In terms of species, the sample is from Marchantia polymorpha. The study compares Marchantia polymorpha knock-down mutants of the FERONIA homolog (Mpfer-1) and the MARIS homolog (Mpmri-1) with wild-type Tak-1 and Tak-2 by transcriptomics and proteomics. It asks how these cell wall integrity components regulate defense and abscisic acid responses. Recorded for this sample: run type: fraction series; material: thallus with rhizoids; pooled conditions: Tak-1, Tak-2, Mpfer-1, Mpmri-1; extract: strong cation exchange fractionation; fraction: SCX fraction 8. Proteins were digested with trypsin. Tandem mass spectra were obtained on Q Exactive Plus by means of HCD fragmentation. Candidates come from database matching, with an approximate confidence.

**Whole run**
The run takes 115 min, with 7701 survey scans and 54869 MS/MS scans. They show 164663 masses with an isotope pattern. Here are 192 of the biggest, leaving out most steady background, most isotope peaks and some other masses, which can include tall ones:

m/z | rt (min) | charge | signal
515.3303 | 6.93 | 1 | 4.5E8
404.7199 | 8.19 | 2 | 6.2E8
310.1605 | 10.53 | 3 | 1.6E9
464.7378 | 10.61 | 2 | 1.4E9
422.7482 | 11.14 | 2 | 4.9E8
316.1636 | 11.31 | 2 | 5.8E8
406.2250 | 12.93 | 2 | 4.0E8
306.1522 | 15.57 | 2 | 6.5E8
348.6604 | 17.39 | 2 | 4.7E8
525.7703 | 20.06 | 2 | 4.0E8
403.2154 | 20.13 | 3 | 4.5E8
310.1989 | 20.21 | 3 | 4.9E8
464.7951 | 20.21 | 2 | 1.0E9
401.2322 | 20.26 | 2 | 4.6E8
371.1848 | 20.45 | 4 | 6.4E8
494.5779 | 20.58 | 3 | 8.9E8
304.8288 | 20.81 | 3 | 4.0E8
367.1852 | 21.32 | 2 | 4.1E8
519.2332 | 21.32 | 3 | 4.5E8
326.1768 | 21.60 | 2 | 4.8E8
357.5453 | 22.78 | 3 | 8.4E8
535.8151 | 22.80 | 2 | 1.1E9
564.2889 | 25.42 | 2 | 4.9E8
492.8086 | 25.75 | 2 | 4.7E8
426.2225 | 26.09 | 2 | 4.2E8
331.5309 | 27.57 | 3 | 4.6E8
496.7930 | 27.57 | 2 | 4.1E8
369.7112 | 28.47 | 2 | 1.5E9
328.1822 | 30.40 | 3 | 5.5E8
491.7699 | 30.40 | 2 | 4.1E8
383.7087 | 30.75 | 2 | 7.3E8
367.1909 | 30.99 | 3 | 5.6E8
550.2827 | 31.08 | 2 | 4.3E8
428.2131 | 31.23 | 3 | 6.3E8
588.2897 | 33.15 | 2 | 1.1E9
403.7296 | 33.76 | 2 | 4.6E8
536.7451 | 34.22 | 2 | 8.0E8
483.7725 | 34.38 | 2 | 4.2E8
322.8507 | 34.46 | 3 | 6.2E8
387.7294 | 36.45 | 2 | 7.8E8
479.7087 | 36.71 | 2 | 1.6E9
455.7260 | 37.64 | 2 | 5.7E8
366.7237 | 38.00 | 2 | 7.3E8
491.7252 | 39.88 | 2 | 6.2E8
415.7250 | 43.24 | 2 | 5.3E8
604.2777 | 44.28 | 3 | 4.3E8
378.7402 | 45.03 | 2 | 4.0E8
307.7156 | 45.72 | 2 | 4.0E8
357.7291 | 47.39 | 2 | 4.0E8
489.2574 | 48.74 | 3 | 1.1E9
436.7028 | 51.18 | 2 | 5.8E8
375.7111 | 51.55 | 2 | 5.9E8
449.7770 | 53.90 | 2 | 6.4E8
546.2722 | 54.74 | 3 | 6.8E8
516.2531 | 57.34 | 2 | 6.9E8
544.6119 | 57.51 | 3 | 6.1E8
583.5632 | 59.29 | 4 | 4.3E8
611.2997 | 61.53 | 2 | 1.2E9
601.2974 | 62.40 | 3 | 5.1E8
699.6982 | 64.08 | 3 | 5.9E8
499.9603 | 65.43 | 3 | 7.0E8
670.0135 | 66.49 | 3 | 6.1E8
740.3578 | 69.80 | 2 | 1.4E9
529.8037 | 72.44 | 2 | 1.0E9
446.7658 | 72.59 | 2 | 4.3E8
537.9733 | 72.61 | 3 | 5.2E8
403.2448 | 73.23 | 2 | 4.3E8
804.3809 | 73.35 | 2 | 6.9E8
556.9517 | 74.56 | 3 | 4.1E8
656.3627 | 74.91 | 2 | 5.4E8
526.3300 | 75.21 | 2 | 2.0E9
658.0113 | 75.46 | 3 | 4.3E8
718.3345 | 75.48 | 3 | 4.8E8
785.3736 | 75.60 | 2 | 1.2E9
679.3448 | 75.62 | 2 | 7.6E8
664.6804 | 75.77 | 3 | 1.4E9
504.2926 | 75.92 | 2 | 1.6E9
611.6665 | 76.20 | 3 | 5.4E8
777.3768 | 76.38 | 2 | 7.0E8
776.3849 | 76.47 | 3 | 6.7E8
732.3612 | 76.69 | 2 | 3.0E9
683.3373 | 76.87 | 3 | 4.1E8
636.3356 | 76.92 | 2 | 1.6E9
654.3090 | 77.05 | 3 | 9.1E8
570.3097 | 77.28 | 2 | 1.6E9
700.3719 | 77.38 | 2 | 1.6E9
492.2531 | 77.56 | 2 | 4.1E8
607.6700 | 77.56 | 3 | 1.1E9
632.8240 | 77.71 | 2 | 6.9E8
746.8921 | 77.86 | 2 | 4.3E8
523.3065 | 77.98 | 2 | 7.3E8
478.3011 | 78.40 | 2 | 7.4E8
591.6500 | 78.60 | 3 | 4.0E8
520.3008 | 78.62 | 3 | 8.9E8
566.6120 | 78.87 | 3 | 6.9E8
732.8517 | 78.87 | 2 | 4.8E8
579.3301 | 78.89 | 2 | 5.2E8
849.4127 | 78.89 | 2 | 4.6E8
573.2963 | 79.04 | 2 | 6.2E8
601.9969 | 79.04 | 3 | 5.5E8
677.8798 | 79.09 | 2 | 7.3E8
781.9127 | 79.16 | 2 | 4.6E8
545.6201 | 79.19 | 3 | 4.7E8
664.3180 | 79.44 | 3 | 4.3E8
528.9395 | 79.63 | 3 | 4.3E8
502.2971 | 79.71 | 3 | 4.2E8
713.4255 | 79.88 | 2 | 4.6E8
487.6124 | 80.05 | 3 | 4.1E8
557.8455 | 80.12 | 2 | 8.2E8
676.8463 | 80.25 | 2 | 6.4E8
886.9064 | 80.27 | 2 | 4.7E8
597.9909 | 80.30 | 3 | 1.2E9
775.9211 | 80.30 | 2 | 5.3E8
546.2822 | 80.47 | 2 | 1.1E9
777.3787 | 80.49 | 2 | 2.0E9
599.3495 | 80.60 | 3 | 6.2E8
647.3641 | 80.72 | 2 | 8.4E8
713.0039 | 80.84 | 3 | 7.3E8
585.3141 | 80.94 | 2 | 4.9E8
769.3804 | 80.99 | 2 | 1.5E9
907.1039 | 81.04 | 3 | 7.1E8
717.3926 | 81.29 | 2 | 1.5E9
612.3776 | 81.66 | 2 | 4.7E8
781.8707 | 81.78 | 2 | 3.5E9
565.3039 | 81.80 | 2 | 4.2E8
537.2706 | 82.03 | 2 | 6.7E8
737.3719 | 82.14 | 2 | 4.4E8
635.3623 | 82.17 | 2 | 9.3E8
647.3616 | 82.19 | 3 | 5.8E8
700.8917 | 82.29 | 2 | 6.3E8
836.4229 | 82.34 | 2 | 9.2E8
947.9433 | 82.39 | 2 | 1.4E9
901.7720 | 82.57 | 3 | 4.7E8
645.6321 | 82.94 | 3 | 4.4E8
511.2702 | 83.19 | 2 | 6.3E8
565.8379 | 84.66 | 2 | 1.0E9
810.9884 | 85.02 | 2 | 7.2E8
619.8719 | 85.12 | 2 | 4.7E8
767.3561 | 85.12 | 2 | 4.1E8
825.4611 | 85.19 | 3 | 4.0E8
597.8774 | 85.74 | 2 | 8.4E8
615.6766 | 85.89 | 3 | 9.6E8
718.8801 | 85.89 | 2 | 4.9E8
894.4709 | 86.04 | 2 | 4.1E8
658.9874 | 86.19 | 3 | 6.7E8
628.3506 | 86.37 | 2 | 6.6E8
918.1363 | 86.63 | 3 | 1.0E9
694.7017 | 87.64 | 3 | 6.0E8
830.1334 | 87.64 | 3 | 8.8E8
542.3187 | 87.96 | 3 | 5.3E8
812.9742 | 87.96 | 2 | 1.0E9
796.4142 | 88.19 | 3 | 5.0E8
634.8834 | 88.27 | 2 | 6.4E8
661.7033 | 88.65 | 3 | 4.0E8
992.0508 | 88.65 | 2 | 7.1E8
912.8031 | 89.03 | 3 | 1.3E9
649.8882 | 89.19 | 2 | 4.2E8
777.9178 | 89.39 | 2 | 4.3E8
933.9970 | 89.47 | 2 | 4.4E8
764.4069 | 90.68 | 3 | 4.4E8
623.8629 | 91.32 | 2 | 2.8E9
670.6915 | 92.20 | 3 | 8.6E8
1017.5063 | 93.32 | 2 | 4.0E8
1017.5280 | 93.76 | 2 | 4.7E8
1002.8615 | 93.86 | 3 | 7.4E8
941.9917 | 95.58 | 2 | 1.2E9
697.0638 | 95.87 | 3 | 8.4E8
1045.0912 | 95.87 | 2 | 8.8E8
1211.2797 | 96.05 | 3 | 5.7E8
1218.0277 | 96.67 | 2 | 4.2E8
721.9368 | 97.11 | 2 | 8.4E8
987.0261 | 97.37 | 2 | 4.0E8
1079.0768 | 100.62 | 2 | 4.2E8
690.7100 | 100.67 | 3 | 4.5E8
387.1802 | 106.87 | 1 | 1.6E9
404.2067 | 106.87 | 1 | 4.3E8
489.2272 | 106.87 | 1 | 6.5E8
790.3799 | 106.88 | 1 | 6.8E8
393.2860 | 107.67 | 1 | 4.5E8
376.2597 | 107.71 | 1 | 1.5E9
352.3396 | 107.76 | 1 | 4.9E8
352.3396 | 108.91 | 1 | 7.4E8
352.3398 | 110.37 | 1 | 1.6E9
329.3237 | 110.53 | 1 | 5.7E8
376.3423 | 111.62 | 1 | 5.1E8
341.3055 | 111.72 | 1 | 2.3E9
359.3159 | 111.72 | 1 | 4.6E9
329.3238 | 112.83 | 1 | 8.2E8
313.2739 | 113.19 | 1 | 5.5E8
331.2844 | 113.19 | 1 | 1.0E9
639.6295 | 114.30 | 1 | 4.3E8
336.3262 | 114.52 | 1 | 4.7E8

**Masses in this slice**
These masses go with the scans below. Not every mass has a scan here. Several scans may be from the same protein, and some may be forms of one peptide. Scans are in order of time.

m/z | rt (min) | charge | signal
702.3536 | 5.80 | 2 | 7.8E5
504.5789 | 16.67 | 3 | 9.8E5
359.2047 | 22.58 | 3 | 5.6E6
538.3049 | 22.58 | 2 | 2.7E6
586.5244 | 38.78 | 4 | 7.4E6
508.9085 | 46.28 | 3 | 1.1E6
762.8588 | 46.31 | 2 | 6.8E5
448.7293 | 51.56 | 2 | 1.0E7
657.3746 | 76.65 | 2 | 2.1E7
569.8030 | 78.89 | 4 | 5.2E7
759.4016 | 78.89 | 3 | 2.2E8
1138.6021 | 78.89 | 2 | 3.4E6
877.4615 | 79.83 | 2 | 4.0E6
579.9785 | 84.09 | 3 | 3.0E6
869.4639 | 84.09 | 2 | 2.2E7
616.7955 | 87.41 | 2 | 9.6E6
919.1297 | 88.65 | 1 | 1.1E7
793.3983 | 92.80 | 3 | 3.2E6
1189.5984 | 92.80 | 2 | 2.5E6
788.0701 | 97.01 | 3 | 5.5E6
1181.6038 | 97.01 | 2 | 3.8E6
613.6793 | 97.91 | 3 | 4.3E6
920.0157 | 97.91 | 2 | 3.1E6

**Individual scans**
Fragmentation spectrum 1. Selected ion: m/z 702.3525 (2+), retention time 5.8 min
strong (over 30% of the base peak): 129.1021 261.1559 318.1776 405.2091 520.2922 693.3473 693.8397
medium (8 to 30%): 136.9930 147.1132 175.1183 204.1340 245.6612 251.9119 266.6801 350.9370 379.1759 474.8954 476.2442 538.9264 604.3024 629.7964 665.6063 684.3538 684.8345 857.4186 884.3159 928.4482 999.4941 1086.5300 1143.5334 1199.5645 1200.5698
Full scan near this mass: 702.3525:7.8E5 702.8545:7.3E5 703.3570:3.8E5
Fragment assignments: parent-17^2 (693.84), parent-18^2 (693.35), y1-18 (129.10), y5 (405.21), y3 (261.16), y4 (318.18), y1 (147.11), b12 (999.49), y2 (204.13), b13 (1086.53), y6 (476.24), b15 (1200.57), b10 (857.42), b14 (1143.53), b11 (928.45), y8 (604.30)
Best candidate: RTASAANGAGAASGGGK, 0.99
From: Apoptosis inhibitor 5 (Mp_6g20990, A0AAF6BUC7)

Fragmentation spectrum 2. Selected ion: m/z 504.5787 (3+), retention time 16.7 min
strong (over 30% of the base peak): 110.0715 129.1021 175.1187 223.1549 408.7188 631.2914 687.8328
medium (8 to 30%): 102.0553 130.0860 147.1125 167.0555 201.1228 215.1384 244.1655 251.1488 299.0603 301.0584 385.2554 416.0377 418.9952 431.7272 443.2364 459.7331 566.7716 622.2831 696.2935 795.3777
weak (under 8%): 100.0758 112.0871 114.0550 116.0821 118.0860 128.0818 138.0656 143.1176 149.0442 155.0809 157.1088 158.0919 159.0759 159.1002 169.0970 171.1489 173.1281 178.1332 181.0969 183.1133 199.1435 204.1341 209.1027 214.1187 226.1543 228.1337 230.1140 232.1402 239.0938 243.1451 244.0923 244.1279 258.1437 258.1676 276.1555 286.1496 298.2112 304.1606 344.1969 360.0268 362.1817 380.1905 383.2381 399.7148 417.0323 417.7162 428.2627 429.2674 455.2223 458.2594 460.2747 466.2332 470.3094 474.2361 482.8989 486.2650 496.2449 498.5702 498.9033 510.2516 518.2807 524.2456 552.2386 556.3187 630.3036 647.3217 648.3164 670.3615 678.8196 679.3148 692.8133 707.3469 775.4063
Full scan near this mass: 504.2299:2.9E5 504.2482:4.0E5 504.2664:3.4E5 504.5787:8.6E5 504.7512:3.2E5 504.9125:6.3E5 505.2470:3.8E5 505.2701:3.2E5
Fragment assignments: Imm-H (110.07), y10^2 (631.29), a2 (223.15), y11^2 (687.83), y6^2 (408.72), y1 (175.12), b2 (251.15), y10-18^2 (622.28), y9^2 (566.77), y3-17 (443.24), Imm-E (102.06), b6 (696.29), y6-18^2 (399.71), Imm-R-17 (112.09), y11-17^2 (679.31), b3-18 (362.18), y5^2 (344.20), parent-17^3 (498.90), y4-17 (556.32), parent-18^3 (498.57), EN internal (244.09), y2 (304.16), y7^2 (466.23), NI internal (228.13), y1-18 (157.11), b3 (380.19), y2-18 (286.15), y5-17 (670.36), y1-17 (158.09)
Best candidate: HIENSDENIRER, 0.99
From: Apoptosis inhibitor 5 (Mp_6g20990, A0AAF6BUC7)

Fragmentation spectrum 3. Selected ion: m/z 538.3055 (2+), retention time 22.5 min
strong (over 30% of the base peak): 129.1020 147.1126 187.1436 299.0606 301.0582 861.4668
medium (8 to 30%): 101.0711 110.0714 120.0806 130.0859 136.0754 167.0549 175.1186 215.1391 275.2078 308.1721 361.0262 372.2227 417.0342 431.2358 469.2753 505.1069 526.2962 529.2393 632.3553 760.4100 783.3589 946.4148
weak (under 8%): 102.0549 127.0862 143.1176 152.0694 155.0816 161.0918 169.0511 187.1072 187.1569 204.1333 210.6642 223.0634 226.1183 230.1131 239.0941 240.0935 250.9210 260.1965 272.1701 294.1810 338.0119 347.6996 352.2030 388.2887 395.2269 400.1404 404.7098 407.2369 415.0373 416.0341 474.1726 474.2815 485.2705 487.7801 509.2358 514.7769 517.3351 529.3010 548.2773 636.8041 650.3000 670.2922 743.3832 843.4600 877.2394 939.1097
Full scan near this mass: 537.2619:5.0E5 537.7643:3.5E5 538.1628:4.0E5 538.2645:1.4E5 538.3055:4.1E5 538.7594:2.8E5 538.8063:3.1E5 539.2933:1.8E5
Fragment assignments: a2 (187.14), y1-18 (129.10), y7 (861.47), y1 (147.11), b2 (215.14), y7^2 (431.24), y5-17^2 (308.17), y1-17 (130.09), y5 (632.36), y6 (760.41), y2 (275.21), Imm-Q (101.07), y6-17 (743.38), Imm-E (102.05), y4 (517.34), parent-18^2 (529.30), y7-18 (843.46), y8^2 (487.78), b6-18 (670.29), y3 (388.29)
Best candidate: TLTQDELKK, 0.99
From: ribose-5-phosphate isomerase (AXG93_855s1030, A0A176VWL8)

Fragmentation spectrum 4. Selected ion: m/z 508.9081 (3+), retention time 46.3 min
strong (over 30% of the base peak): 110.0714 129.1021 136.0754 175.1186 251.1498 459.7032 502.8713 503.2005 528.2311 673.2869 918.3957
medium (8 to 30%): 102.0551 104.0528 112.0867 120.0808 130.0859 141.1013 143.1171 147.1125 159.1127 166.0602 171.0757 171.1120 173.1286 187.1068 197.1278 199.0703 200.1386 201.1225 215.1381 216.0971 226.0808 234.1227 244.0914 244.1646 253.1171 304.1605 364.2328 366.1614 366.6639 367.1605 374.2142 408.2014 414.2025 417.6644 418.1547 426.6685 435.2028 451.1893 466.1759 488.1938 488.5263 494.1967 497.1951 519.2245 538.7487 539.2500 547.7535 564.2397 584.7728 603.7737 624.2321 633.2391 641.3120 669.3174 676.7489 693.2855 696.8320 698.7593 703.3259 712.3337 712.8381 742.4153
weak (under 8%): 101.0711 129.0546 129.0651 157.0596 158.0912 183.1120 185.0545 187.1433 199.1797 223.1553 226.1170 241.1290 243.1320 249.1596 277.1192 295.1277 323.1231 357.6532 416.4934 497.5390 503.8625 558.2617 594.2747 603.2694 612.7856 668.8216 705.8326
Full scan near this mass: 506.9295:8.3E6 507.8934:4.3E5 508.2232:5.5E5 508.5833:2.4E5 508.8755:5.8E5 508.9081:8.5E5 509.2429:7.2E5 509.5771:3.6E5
Fragment assignments: y7 (918.40), Imm-H (110.07), y1 (175.12), y7^2 (459.70), y8^2 (528.23), Imm-E (102.06), a2 (216.10), y10^2 (641.31), y9^2 (584.77), b2 (244.09), LLH internal (364.23), y3 (435.20), y8-18^2 (519.22), y5 (693.29), b7-17^2 (408.20), y4 (564.24), y7-17^2 (451.19), y11-18^2 (696.83), b2-18 (226.08), Imm-M (104.05), Imm-R-17 (112.09), y2 (304.16), Imm-Q (101.07), y1-17 (158.09), y11^2 (705.83)
Best candidate: NELLHPQEEMER, 0.99
From: Apoptosis inhibitor 5 (Mp_6g20990, A0AAF6BUC7)

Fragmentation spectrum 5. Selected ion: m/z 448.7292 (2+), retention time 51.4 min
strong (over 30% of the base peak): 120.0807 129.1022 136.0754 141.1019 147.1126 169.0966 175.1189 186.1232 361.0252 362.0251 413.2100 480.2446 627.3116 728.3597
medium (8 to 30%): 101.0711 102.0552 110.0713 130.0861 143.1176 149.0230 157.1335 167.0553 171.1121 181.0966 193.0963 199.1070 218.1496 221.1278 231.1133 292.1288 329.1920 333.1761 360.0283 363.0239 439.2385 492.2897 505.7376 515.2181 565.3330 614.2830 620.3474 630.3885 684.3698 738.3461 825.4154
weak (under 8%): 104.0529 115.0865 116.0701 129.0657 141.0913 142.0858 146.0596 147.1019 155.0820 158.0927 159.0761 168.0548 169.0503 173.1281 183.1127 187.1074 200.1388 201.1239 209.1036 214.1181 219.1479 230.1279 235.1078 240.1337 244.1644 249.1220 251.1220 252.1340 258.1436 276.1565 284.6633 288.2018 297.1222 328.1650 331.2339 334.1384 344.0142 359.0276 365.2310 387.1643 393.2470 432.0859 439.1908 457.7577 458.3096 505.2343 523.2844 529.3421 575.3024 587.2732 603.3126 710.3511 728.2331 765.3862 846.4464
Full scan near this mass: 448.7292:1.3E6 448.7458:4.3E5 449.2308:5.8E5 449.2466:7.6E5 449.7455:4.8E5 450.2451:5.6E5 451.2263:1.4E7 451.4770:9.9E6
Fragment assignments: y7^2 (413.21), y6 (728.36), a2 (141.10), Imm-F (120.08), y1-18 (129.10), y5 (627.31), y1 (147.11), b2 (169.10), y4 (480.24), y1-17 (130.09), y3 (333.18), y7 (825.42), Imm-E (102.06), y2 (276.16), FGE internal (334.14), y2-18 (258.14), y6-18 (710.35), b3-18 (252.13)
Best candidate: APTFFGEK, 0.99
From: Apoptosis inhibitor 5 (Mp_6g20990, A0AAF6BUC7)

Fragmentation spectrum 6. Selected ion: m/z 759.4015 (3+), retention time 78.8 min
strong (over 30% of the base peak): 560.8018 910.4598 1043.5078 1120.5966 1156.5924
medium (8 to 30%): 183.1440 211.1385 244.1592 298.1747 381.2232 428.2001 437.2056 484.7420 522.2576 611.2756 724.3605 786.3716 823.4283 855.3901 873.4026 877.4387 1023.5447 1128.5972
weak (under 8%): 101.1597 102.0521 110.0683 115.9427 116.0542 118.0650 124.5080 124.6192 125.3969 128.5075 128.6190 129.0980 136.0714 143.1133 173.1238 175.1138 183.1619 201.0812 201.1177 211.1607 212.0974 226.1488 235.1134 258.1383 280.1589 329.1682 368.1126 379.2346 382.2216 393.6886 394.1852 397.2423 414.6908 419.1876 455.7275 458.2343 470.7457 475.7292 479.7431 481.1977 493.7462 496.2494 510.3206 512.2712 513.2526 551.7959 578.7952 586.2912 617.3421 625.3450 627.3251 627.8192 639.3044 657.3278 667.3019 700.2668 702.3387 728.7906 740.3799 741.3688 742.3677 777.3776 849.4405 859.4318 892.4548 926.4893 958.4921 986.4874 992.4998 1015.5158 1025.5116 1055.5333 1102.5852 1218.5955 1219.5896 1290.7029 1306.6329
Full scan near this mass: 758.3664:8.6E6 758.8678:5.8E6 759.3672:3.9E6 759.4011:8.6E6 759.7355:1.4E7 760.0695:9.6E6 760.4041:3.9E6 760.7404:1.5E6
Fragment assignments: y10 (1120.60), b10 (1043.51), y10^2 (560.80), b11 (1156.59), y8 (910.46), a11 (1128.60), b10^2 (522.26), b8 (873.40), y6 (724.36), b8^2 (437.21), b9-18^2 (484.74), b7 (786.37), b8-18 (855.39), y3 (381.22), y9 (1023.54), b8-18^2 (428.20), y5 (611.28), y7 (823.43), PLS internal (298.17), y4 (496.25), b9 (986.49), y10-18^2 (551.80), y12 (1290.70), b6 (657.33), b5 (586.29), y10-18 (1102.59), b10-18^2 (513.25), b7^2 (393.69), b12^2 (627.33), b4 (458.23), b9^2 (493.75), y11^2 (617.34), PLSV internal (397.24), b6^2 (329.17), b11^2 (578.80), y9^2 (512.27), a10 (1015.52), a9 (958.49), y8-18 (892.45)
Best candidate: RTAEQAESLGIPLSVLDDHPK, 0.99
From: ribose-5-phosphate isomerase (AXG93_855s1030, A0A176VWL8)

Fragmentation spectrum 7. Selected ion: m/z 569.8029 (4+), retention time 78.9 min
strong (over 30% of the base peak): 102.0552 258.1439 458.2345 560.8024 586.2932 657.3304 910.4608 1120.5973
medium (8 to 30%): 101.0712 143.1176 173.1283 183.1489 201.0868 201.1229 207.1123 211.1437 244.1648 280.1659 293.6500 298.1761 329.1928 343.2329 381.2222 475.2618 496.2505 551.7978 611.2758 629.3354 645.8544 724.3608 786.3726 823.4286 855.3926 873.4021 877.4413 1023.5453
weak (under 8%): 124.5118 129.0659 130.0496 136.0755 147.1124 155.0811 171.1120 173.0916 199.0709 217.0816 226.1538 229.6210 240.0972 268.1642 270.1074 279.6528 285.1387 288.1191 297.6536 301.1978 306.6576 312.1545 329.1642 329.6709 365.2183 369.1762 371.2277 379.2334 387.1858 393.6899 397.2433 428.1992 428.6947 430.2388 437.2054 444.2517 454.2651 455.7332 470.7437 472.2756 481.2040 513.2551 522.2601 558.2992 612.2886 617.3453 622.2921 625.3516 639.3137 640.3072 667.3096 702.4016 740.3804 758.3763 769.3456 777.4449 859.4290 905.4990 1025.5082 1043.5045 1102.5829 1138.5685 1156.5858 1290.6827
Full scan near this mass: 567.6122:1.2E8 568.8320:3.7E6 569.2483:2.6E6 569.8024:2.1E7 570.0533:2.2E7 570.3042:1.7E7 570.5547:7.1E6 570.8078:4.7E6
Same neutral mass as scan 6, at another charge and at about the same time. The peaks in common include that scan's y5, y6, y7, y8, y9, y10, y10^2 and y11^2.
Fragment assignments: y10^2 (560.80), y10 (1120.60), b5 (586.29), b4 (458.23), b6 (657.33), y8 (910.46), Imm-E (102.06), SLG internal (258.14), IP-28 internal (183.15), y6 (724.36), IP internal (211.14), LG-28 internal (143.12), b8-18 (855.39), b5^2 (293.65), b7 (786.37), SL-28 internal (173.13), y2 (244.16), y5 (611.28), Imm-Q (101.07), a6 (629.34), b8 (873.40), SL internal (201.12), y10-18^2 (551.80), y3 (381.22), PLS internal (298.18), y4 (496.25), AE internal (201.09), b3 (329.19), y7 (823.43), PLS-18 internal (280.17), y12^2 (645.85), y9 (1023.55), ES-18 internal (199.07), b6-17 (640.31), b10 (1043.50), a5 (558.30), SLGI internal (371.23), ESLG internal (387.19), AES-18 internal (270.11), TA internal (173.09), a4 (430.24), b8-18^2 (428.20), LG internal (171.11), b10-18^2 (513.26), a7 (758.38), b8^2 (437.21), y11^2 (617.35), b10-18 (1025.51), y10-18 (1102.58), b4^2 (229.62), GIP internal (268.16), b8-17^2 (428.69), PLSV internal (397.24), TA-18 internal (155.08), b10^2 (522.26), b7^2 (393.69), y13^2 (702.40), b7-17 (769.35), AES internal (288.12), y8^2 (455.73), b11 (1156.59), b5-17^2 (285.14), a3 (301.20), LDDH internal (481.20), ES internal (217.08), y1 (147.11), PLSVLD internal (625.35), y2-18 (226.15), b6-18 (639.31)
Best candidate: RTAEQAESLGIPLSVLDDHPK, 0.99
From: ribose-5-phosphate isomerase (AXG93_855s1030, A0A176VWL8)

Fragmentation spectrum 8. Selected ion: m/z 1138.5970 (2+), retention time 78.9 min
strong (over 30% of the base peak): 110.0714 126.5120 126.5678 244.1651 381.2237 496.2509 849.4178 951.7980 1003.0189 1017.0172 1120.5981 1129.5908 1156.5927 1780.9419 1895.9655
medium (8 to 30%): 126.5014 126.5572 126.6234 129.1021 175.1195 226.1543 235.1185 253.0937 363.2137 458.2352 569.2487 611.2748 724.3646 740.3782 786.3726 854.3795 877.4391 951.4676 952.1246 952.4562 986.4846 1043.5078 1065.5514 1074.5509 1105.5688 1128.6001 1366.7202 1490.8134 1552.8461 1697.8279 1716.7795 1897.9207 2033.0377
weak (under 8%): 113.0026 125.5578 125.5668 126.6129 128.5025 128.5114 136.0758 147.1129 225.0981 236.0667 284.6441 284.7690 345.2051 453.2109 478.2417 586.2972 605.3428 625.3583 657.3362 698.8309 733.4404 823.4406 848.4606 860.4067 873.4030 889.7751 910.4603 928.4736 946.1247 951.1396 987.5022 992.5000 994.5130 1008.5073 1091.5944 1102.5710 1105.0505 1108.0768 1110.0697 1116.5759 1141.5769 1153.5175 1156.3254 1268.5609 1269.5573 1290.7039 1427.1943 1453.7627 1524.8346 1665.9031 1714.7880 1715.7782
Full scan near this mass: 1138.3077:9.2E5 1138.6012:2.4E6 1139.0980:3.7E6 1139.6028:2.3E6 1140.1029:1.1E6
Same neutral mass as scan 7, in a different charge state and at about the same time. Shared peaks include scan 7's y2, y3, y4, y5, y6, y7, y8 and y10.
Fragment assignments: b11 (1156.59), parent-18^2 (1129.59), y3 (381.22), b19^2 (1017.02), y10 (1120.60), b18 (1895.97), y4 (496.25), y2 (244.17), Imm-H (110.07), b17 (1780.94), y1-18 (129.10), b7 (786.37), a11 (1128.60), y2-18 (226.15), HP internal (235.12), y3-18 (363.21), b4 (458.24), y6 (724.36), y5 (611.27), b10 (1043.51), b15 (1552.85), b19 (2033.04), b20^2 (1065.55), b9 (986.48), b13 (1366.72), y14 (1490.81), DH internal (253.09), b16 (1665.90), y8 (910.46), y12 (1290.70), b14 (1453.76), b19-17^2 (1008.51), b8 (873.40), y1 (147.11), DH-28 internal (225.10), y7 (823.44), b5 (586.30), PLSVLD internal (625.36), y4-18 (478.24), a15 (1524.83), b6 (657.34)
Best candidate: RTAEQAESLGIPLSVLDDHPK, 0.99
From: ribose-5-phosphate isomerase (AXG93_855s1030, A0A176VWL8)

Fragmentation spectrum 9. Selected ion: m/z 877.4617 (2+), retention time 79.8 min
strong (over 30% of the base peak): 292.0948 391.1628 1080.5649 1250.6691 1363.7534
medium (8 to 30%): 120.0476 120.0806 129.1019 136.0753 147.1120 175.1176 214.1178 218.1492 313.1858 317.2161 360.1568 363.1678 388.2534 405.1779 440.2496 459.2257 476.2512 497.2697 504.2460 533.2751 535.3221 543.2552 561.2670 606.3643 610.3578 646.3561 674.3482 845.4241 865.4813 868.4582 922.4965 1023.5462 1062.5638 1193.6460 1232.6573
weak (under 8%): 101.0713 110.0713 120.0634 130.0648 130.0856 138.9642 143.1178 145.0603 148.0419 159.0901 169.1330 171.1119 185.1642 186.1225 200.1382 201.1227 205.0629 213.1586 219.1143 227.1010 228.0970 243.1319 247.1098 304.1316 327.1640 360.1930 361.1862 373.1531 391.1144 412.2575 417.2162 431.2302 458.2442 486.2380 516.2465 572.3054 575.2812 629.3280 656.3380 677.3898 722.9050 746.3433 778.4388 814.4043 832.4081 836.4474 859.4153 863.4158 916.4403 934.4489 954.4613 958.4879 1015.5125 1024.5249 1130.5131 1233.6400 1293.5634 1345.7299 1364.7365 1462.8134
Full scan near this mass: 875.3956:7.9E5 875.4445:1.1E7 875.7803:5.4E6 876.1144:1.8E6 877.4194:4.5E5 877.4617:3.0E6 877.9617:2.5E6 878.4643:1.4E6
Fragment assignments: y12 (1080.56), y14 (1250.67), b3 (292.09), b4 (391.16), y15 (1363.75), y10 (922.50), b5 (504.25), y13 (1193.65), a5 (476.25), a4 (363.17), y11 (1023.55), y1-18 (129.10), y2 (218.15), b6 (561.27), b7 (674.35), y1 (147.11), Imm-F (120.08), b5-64 (440.25), y14-18 (1232.66), y5 (535.32), y4 (388.25), b6-18 (543.26), a7 (646.36), b6-64 (497.27), a6 (533.28), y6 (606.36), y3 (317.22), y9 (865.48), parent-18^2 (868.46), y1-17 (130.09), b7-18 (656.34), y7 (677.39), y8 (778.44), GM[Oxidation] internal (205.06), b5-18 (486.24), VL-28 internal (185.16), b4-18 (373.15), b4-64 (327.16), GM[Oxidation]V internal (304.13), b3-64 (228.10), y16 (1462.81), VL internal (213.16), y2-17 (201.12), M[Oxidation]V-28 internal (219.11), y2-18 (200.14), LG internal (171.11), M[Oxidation]V internal (247.11), y15-18 (1345.73), AAFA internal (361.19), b2 (145.06), M[Oxidation]VL internal (360.19), LG-28 internal (143.12), b9-18 (814.40), y14-17 (1233.64), GM[Oxidation]VL internal (417.22), y16-18^2 (722.91)
Best candidate: SGM[Oxidation]VLGLGTGSTAAFAVAK, 0.99
From: ribose-5-phosphate isomerase (AXG93_855s1030, A0A176VWL8)

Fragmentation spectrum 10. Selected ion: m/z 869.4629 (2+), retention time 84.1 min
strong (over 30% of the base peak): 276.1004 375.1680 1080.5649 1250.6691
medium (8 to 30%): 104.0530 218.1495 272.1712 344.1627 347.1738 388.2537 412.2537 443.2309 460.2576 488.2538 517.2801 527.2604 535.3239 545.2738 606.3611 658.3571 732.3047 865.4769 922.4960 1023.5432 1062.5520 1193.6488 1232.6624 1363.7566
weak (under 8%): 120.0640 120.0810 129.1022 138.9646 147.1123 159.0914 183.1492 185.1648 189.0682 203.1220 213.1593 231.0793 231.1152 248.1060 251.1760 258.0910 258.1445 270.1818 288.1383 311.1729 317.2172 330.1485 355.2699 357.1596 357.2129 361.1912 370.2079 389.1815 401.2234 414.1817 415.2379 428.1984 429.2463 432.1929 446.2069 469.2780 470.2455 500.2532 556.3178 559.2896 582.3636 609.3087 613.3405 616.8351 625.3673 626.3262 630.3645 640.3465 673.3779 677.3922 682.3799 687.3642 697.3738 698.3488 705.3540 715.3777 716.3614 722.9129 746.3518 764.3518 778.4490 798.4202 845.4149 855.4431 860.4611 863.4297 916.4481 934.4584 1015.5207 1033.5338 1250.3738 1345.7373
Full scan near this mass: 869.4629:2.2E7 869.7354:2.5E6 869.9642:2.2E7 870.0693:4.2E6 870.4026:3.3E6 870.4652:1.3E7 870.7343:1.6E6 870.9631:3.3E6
Compared with scan 9, this peptide measures about 16.00 Da lighter. Recurring here: scan 9's y8, y9, y10, y11, y12, y13, y14 and y15. Moved by the same mass: scan 9's b3 to 276.10, b4 to 375.17, b5 to 488.25, b6 to 545.27, b7 to 658.36.
Fragment assignments: y12 (1080.56), y14 (1250.67), b3 (276.10), b4 (375.17), y15 (1363.76), y10 (922.50), Imm-M (104.05), y11 (1023.54), a4 (347.17), b6 (545.27), y13 (1193.65), y2 (218.15), b5 (488.25), b6-18 (527.26), y12-18 (1062.55), a5 (460.26), y4 (388.25), y5 (535.32), y9 (865.48), a6 (517.28), y6 (606.36), b7 (658.36), y14-18 (1232.66), a7 (630.36), y8 (778.45), y3 (317.22), y15-18^2 (673.38), b4-18 (357.16), y15^2 (682.38), y7 (677.39), b7-18 (640.35), y1 (147.11), y1-18 (129.10), VLG internal (270.18), parent-18^2 (860.46), b5-18 (470.25), y16-18^2 (722.91), b8-18 (697.37), MV-28 internal (203.12), Imm-F (120.08), b9-18 (798.42), b8 (715.38), y15-18 (1345.74), GMV internal (288.14), VL internal (213.16), y14-18^2 (616.84), GMVL internal (401.22), MV internal (231.12), VL-28 internal (185.16), b10-18 (855.44), a3 (248.11), b3-18 (258.09), GM internal (189.07)
Best candidate: SGMVLGLGTGSTAAFAVAK, 0.99
From: ribose-5-phosphate isomerase (AXG93_855s1030, A0A176VWL8)

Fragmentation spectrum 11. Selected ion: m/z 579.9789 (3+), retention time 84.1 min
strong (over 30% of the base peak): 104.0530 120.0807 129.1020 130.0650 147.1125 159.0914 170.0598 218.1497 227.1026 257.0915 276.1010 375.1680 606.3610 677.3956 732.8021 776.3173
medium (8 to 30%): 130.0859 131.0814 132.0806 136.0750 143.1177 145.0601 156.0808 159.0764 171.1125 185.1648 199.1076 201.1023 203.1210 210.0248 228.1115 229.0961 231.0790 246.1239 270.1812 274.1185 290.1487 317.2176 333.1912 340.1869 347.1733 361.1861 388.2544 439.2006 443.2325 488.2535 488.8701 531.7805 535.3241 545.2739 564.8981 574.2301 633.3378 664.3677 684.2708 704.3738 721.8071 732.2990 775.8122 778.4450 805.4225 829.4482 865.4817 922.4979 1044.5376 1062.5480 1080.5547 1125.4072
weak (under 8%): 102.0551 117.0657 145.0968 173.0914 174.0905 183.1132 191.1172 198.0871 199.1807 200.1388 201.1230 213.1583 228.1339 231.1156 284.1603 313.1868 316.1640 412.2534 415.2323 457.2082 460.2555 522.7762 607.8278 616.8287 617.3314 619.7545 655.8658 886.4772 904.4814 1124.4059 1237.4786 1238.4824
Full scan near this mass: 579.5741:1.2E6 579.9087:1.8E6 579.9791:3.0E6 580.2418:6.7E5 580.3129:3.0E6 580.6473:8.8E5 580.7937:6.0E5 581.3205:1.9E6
Same neutral mass as scan 10, in a different charge state and at about the same time. Shared peaks include that scan's y3, y4, y5, y6, y7, y8, y9 and y10.
Fragment assignments: Imm-M (104.05), b3 (276.10), y6 (606.36), y1 (147.11), y7 (677.40), b4 (375.17), y1-18 (129.10), Imm-F (120.08), y2 (218.15), y5 (535.32), y10 (922.50), y1-17 (130.09), y8 (778.45), a4 (347.17), y4 (388.25), y3 (317.22), y9 (865.48), y12-18^2 (531.78), b2 (145.06), VLG internal (270.18), AAF internal (290.15), b5 (488.25), AAFA internal (361.19), b6 (545.27), y12-18 (1062.55), a2 (117.07), a5 (460.26), y2-17 (201.12), y14-17^2 (617.33), GLG internal (228.13), y14-18^2 (616.83), y2-18 (200.14), y10-18 (904.48)
Best candidate: SGMVLGLGTGSTAAFAVAK, 0.99
From: ribose-5-phosphate isomerase (AXG93_855s1030, A0A176VWL8)

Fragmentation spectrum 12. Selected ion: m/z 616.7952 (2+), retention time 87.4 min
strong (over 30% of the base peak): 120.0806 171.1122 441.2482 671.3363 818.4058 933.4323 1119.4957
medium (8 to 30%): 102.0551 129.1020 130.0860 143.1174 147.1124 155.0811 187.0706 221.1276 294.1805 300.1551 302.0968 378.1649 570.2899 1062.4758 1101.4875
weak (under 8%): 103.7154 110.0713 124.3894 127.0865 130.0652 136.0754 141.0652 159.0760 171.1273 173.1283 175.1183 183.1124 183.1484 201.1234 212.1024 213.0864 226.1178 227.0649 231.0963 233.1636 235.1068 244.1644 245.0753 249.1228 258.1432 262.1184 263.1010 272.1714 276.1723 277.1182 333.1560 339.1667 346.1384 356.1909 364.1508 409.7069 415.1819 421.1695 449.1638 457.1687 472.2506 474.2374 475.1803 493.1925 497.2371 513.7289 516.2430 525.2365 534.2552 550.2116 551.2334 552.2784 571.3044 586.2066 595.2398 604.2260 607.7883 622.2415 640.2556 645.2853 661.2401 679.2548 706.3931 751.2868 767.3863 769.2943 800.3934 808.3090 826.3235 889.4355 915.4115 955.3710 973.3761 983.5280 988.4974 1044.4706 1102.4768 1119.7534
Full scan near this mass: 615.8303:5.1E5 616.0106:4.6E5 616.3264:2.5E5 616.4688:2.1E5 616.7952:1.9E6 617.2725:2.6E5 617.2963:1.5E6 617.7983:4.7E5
Fragment assignments: y9 (1119.50), b2 (171.11), y7 (933.43), y6 (818.41), Imm-F (120.08), y3 (441.25), y5 (671.34), y8 (1062.48), y2 (294.18), Imm-E (102.06), a2 (143.12), y1 (147.11), y4 (570.29), y1-18 (129.10), GE internal (187.07), GED internal (302.10), y1-17 (130.09), FT-28 internal (221.13), FTE internal (378.16), y9-18 (1101.49), b3 (300.16), b4 (415.18), GE-28 internal (159.08), ED internal (245.08), y8-18 (1044.47), FTEF internal (525.24), EDFT internal (493.19), TE internal (231.10), GEDF internal (449.16), y4-18 (552.28), FT internal (249.12), DFT-18 internal (346.14), parent-18^2 (607.79), ED-18 internal (227.06), DFT internal (364.15), DF internal (263.10), DF-28 internal (235.11), TE-18 internal (213.09), y6-18 (800.39), EF internal (277.12), y6^2 (409.71), y2-18 (276.17), y9-17 (1102.48), b6-18 (645.29)
Best candidate: LGEDFTEFFK, 0.99
From: Apoptosis inhibitor 5 (Mp_6g20990, A0AAF6BUC7)

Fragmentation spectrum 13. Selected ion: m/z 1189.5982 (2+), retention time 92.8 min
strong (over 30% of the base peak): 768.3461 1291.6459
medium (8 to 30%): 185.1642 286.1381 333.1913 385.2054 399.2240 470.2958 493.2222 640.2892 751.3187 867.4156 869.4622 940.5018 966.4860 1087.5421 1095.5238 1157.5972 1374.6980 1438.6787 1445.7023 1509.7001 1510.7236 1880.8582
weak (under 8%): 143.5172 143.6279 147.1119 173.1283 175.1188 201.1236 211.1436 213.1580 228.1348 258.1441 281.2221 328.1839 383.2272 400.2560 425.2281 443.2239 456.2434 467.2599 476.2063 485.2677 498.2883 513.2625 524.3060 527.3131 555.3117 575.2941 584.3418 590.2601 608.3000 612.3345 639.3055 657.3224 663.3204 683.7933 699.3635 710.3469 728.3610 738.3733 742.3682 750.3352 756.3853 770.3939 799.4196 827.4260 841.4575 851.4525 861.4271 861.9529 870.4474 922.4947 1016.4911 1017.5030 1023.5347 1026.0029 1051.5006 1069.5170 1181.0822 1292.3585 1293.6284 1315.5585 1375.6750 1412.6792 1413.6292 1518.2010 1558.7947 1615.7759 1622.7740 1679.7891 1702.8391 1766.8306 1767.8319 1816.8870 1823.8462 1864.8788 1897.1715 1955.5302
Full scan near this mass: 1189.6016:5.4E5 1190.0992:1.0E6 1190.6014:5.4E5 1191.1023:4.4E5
Fragment assignments: y10 (1291.65), y5 (768.35), y6 (867.42), y3 (493.22), y4 (640.29), y11 (1438.68), y12 (1509.70), y8 (1095.52), y7 (966.49), DGL internal (286.14), b12 (1087.54), parent-64^2 (1157.60), y2 (333.19), b4 (385.21), y5-17 (751.32), b11 (940.50), a5 (470.30), a2 (185.16), b10 (869.46), b9 (756.39), b11-18 (922.49), b12-18 (1069.52), b10-18 (851.45), b8 (699.36), y16 (1823.85), b5 (498.29), y1 (147.11), EVVQ internal (456.24), y17-64 (1816.89), b7 (612.33), b2 (213.16), y15 13C (1767.83), b9-18 (738.37), PVEVV internal (524.31), parent-17^2 (1181.08), a6 (527.31), y15 (1766.83), y19-17^2 (1017.50), y13-64 (1558.79), VQ internal (228.13), a7 (584.34), b6 (555.31), y19^2 (1026.00), b3 (328.18), SGL internal (258.14)
Best candidate: LVDGLGGSGLAM[Oxidation]PVEVVQFC[Carbamidomethyl]WK, 0.99
From: ribose-5-phosphate isomerase (AXG93_855s1030, A0A176VWL8)

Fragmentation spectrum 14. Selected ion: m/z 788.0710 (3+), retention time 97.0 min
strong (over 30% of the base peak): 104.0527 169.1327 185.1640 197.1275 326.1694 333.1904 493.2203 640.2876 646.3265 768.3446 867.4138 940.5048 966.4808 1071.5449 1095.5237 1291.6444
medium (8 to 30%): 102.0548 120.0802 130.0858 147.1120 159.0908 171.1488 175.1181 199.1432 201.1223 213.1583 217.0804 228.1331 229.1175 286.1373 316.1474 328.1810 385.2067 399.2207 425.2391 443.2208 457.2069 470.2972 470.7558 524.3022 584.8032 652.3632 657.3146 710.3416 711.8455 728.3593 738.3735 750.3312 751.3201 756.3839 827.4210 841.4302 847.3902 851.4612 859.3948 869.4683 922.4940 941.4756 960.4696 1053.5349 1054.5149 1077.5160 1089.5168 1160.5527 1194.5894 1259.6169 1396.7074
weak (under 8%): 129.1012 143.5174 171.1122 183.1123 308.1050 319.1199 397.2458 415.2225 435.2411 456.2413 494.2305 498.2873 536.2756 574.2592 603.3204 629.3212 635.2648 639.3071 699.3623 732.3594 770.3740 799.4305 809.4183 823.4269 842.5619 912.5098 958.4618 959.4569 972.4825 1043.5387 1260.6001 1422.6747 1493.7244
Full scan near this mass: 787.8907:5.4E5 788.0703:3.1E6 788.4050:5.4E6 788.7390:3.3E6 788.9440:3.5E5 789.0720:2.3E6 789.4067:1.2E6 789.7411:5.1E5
Compared with scan 13, the neutral mass is about 15.99 Da lighter. Shared peaks include scan 13's y2, y3, y4, y5, y6, y7, y8 and y10. Moved by the same mass: scan 13's b12 to 1071.54, y11 to 1422.67, y12 to 1493.72.
Fragment assignments: PVE internal (326.17), y6 (867.41), y10 (1291.64), PV-28 internal (169.13), Imm-M (104.05), y8 (1095.52), y4 (640.29), y5 (768.34), PV internal (197.13), b11 (940.50), b12 (1071.54), y7 (966.48), y10^2 (646.33), y3 (493.22), a2 (185.16), y2 (333.19), b11-18 (922.49), PVEV internal (425.24), y9 (1194.59), y5-17 (751.32), b12-18 (1053.53), b10 (869.47), y1 (147.11), b9 (756.38), VQ internal (228.13), b2 (213.16), VE internal (229.12), DGL internal (286.14), b10-18 (851.46), Imm-W (159.09), a5 (470.30), VE-28 internal (201.12), PVEVV internal (524.30), VV-28 internal (171.15), y11^2 (711.85), Imm-E (102.05), y1-17 (130.09), b4 (385.21), Imm-F (120.08), b15 (1396.71), y8-18 (1077.52), b9-18 (738.37), MPVE internal (457.21), PVEVVQ internal (652.36), VV internal (199.14), b3 (328.18), b5 (498.29), y11 (1422.67), FC[Carbamidomethyl] internal (308.11), y12 (1493.72), b8 (699.36), EVVQ internal (456.24), a11 (912.51), y1-18 (129.10), GL internal (171.11)
Best candidate: LVDGLGGSGLAMPVEVVQFC[Carbamidomethyl]WK, 0.99
From: ribose-5-phosphate isomerase (AXG93_855s1030, A0A176VWL8)

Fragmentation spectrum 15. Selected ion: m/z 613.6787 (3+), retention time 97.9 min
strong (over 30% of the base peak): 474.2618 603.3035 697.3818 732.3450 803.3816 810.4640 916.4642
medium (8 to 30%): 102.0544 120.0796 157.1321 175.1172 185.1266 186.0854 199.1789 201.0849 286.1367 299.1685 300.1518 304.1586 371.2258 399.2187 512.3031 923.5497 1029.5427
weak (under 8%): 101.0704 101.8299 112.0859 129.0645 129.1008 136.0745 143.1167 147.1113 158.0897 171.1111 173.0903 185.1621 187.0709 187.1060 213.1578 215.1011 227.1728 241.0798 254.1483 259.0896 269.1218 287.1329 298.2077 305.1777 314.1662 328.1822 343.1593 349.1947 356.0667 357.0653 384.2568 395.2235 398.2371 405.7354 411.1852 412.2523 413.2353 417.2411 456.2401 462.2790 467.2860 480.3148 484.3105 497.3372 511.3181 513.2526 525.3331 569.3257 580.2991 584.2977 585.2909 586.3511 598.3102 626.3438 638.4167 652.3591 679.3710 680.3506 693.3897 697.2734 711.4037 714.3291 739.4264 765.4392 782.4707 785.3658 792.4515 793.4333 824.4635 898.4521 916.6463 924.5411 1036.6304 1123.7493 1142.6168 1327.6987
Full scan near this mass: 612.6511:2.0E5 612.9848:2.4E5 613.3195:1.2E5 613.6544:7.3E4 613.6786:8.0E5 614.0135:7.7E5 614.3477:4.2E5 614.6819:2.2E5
Fragment assignments: y7 (803.38), y8 (916.46), y6 (732.35), y4 (474.26), y5 (603.30), b7 (697.38), b8 (810.46), b2 (185.13), y9 (1029.54), a2 (157.13), y1 (175.12), b3 (300.15), LGQ internal (299.17), b9 (923.55), b4 (399.22), b5 (512.30), y2 (304.16), AE internal (201.08), LL-28 internal (199.18), GQ internal (186.09), ADV internal (286.14), a4 (371.23), Imm-E (102.05), LGQL internal (412.25), LL internal (227.17), b7-17 (680.35), DV-28 internal (187.11), y5-18 (585.29), y6-18 (714.33), AE-28 internal (173.09), y12 (1327.70), y3 (417.24), b8-17 (793.43), b6 (569.33), Imm-Q (101.07), b8-18 (792.45), y8-18 (898.45), DV internal (215.10), VL internal (213.16), LG internal (171.11), b7-18 (679.37), a8 (782.47), y2-17 (287.13), y7-18 (785.37), a5 (484.31), LAE internal (314.17), DVL internal (328.18), AD internal (187.07), LG-28 internal (143.12), LLA internal (298.21), VLGQ internal (398.24), VL-28 internal (185.16), Imm-R-17 (112.09), EE-18 internal (241.08), EE internal (259.09), b10 (1036.63), y1-17 (158.09)
Best candidate: IADVLGQLLLAEEGLER, 0.99
From: Apoptosis inhibitor 5 (Mp_6g20990, A0AAF6BUC7)

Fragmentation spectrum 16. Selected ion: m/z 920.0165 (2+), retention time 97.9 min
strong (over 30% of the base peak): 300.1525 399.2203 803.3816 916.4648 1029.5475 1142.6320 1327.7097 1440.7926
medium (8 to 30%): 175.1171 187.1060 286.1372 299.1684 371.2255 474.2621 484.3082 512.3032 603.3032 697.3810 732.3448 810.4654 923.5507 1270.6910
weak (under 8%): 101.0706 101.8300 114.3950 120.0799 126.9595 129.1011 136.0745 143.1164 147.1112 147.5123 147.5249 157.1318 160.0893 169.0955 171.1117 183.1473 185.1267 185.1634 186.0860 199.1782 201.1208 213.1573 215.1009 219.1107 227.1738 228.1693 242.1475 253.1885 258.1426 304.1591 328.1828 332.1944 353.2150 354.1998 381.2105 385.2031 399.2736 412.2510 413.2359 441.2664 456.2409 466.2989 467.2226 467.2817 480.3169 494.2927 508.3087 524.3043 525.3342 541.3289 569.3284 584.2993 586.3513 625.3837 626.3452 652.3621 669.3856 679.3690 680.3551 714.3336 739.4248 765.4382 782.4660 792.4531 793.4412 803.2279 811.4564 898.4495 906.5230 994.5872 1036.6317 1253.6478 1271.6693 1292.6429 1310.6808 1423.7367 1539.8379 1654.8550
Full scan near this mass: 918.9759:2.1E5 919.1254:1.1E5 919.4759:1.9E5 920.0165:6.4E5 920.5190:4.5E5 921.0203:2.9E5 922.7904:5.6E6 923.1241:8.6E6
The same neutral mass as scan 15, in a different charge state and at about the same time. Shared peaks include that scan's y2, y4, y5, y6, y7, y8, y9 and y12.
Fragment assignments: y12 (1327.71), y9 (1029.55), y7 (803.38), y8 (916.46), b4 (399.22), b3 (300.15), y10 (1142.63), y13 (1440.79), a4 (371.23), y6 (732.34), y11 (1270.69), b8 (810.47), ADV internal (286.14), b7 (697.38), b5 (512.30), y4 (474.26), y5 (603.30), y1 (175.12), DV-28 internal (187.11), a5 (484.31), b9 (923.55), LGQ internal (299.17), b2 (185.13), y12-17 (1310.68), DVL internal (328.18), VL internal (213.16), LGQL internal (412.25), DV internal (215.10), b6 (569.33), y2 (304.16), b7-17 (680.36), LL internal (227.17), a2 (157.13), b8-17 (793.44), b7-18 (679.37), VL-28 internal (185.16), a8 (782.47), b8-18 (792.45), b5-18 (494.29), Imm-Q (101.07), a6 (541.33), y6-18 (714.33), LG-28 internal (143.12), a7 (669.39), b10 (1036.63), QL internal (242.15), b4-18 (381.21), DVLG internal (385.20), LG internal (171.11), LL-28 internal (199.18), y8-18 (898.45), b9-17 (906.52), GQ internal (186.09)
Best candidate: IADVLGQLLLAEEGLER, 0.99
From: Apoptosis inhibitor 5 (Mp_6g20990, A0AAF6BUC7)

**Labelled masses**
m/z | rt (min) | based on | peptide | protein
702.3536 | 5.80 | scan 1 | RTASAANGAGAASGGGK | Apoptosis inhibitor 5 (A0AAF6BUC7)
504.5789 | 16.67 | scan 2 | HIENSDENIRER | Apoptosis inhibitor 5 (A0AAF6BUC7)
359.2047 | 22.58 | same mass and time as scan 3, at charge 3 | TLTQDELKK | ribose-5-phosphate isomerase (A0A176VWL8)
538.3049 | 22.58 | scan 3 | TLTQDELKK | ribose-5-phosphate isomerase (A0A176VWL8)
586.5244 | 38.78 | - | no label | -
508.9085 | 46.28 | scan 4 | NELLHPQEEMER | Apoptosis inhibitor 5 (A0AAF6BUC7)
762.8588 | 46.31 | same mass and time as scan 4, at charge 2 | NELLHPQEEMER | Apoptosis inhibitor 5 (A0AAF6BUC7)
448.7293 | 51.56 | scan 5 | APTFFGEK | Apoptosis inhibitor 5 (A0AAF6BUC7)
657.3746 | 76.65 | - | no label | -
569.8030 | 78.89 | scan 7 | RTAEQAESLGIPLSVLDDHPK | ribose-5-phosphate isomerase (A0A176VWL8)
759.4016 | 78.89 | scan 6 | RTAEQAESLGIPLSVLDDHPK | ribose-5-phosphate isomerase (A0A176VWL8)
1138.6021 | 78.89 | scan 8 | RTAEQAESLGIPLSVLDDHPK | ribose-5-phosphate isomerase (A0A176VWL8)
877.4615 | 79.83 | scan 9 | SGM[Oxidation]VLGLGTGSTAAFAVAK | ribose-5-phosphate isomerase (A0A176VWL8)
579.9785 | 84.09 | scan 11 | SGMVLGLGTGSTAAFAVAK | ribose-5-phosphate isomerase (A0A176VWL8)
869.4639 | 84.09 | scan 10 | SGMVLGLGTGSTAAFAVAK | ribose-5-phosphate isomerase (A0A176VWL8)
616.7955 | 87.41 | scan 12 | LGEDFTEFFK | Apoptosis inhibitor 5 (A0AAF6BUC7)
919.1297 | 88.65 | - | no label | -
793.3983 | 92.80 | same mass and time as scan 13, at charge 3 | LVDGLGGSGLAM[Oxidation]PVEVVQFC[Carbamidomethyl]WK | ribose-5-phosphate isomerase (A0A176VWL8)
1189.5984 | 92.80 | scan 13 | LVDGLGGSGLAM[Oxidation]PVEVVQFC[Carbamidomethyl]WK | ribose-5-phosphate isomerase (A0A176VWL8)
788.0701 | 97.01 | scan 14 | LVDGLGGSGLAMPVEVVQFC[Carbamidomethyl]WK | ribose-5-phosphate isomerase (A0A176VWL8)
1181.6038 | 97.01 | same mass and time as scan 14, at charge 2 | LVDGLGGSGLAMPVEVVQFC[Carbamidomethyl]WK | ribose-5-phosphate isomerase (A0A176VWL8)
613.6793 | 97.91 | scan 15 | IADVLGQLLLAEEGLER | Apoptosis inhibitor 5 (A0AAF6BUC7)
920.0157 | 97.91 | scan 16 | IADVLGQLLLAEEGLER | Apoptosis inhibitor 5 (A0AAF6BUC7)

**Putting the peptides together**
- Scans 1, 2, 4, 5, 12, 15 and 16: 6 peptides of Apoptosis inhibitor 5 (Mp_6g20990, A0AAF6BUC7). These scans cover residues 106-122, 147-158, 172-183, 374-383, 454-461 and 484-500 of its 548 residues.
- Scans 3, 6, 7, 8, 9, 10, 11, 13 and 14: 4 peptides of ribose-5-phosphate isomerase (AXG93_855s1030, A0A176VWL8). These scans cover residues 71-79, 91-109, 130-150 and 197-218 of its 307 residues.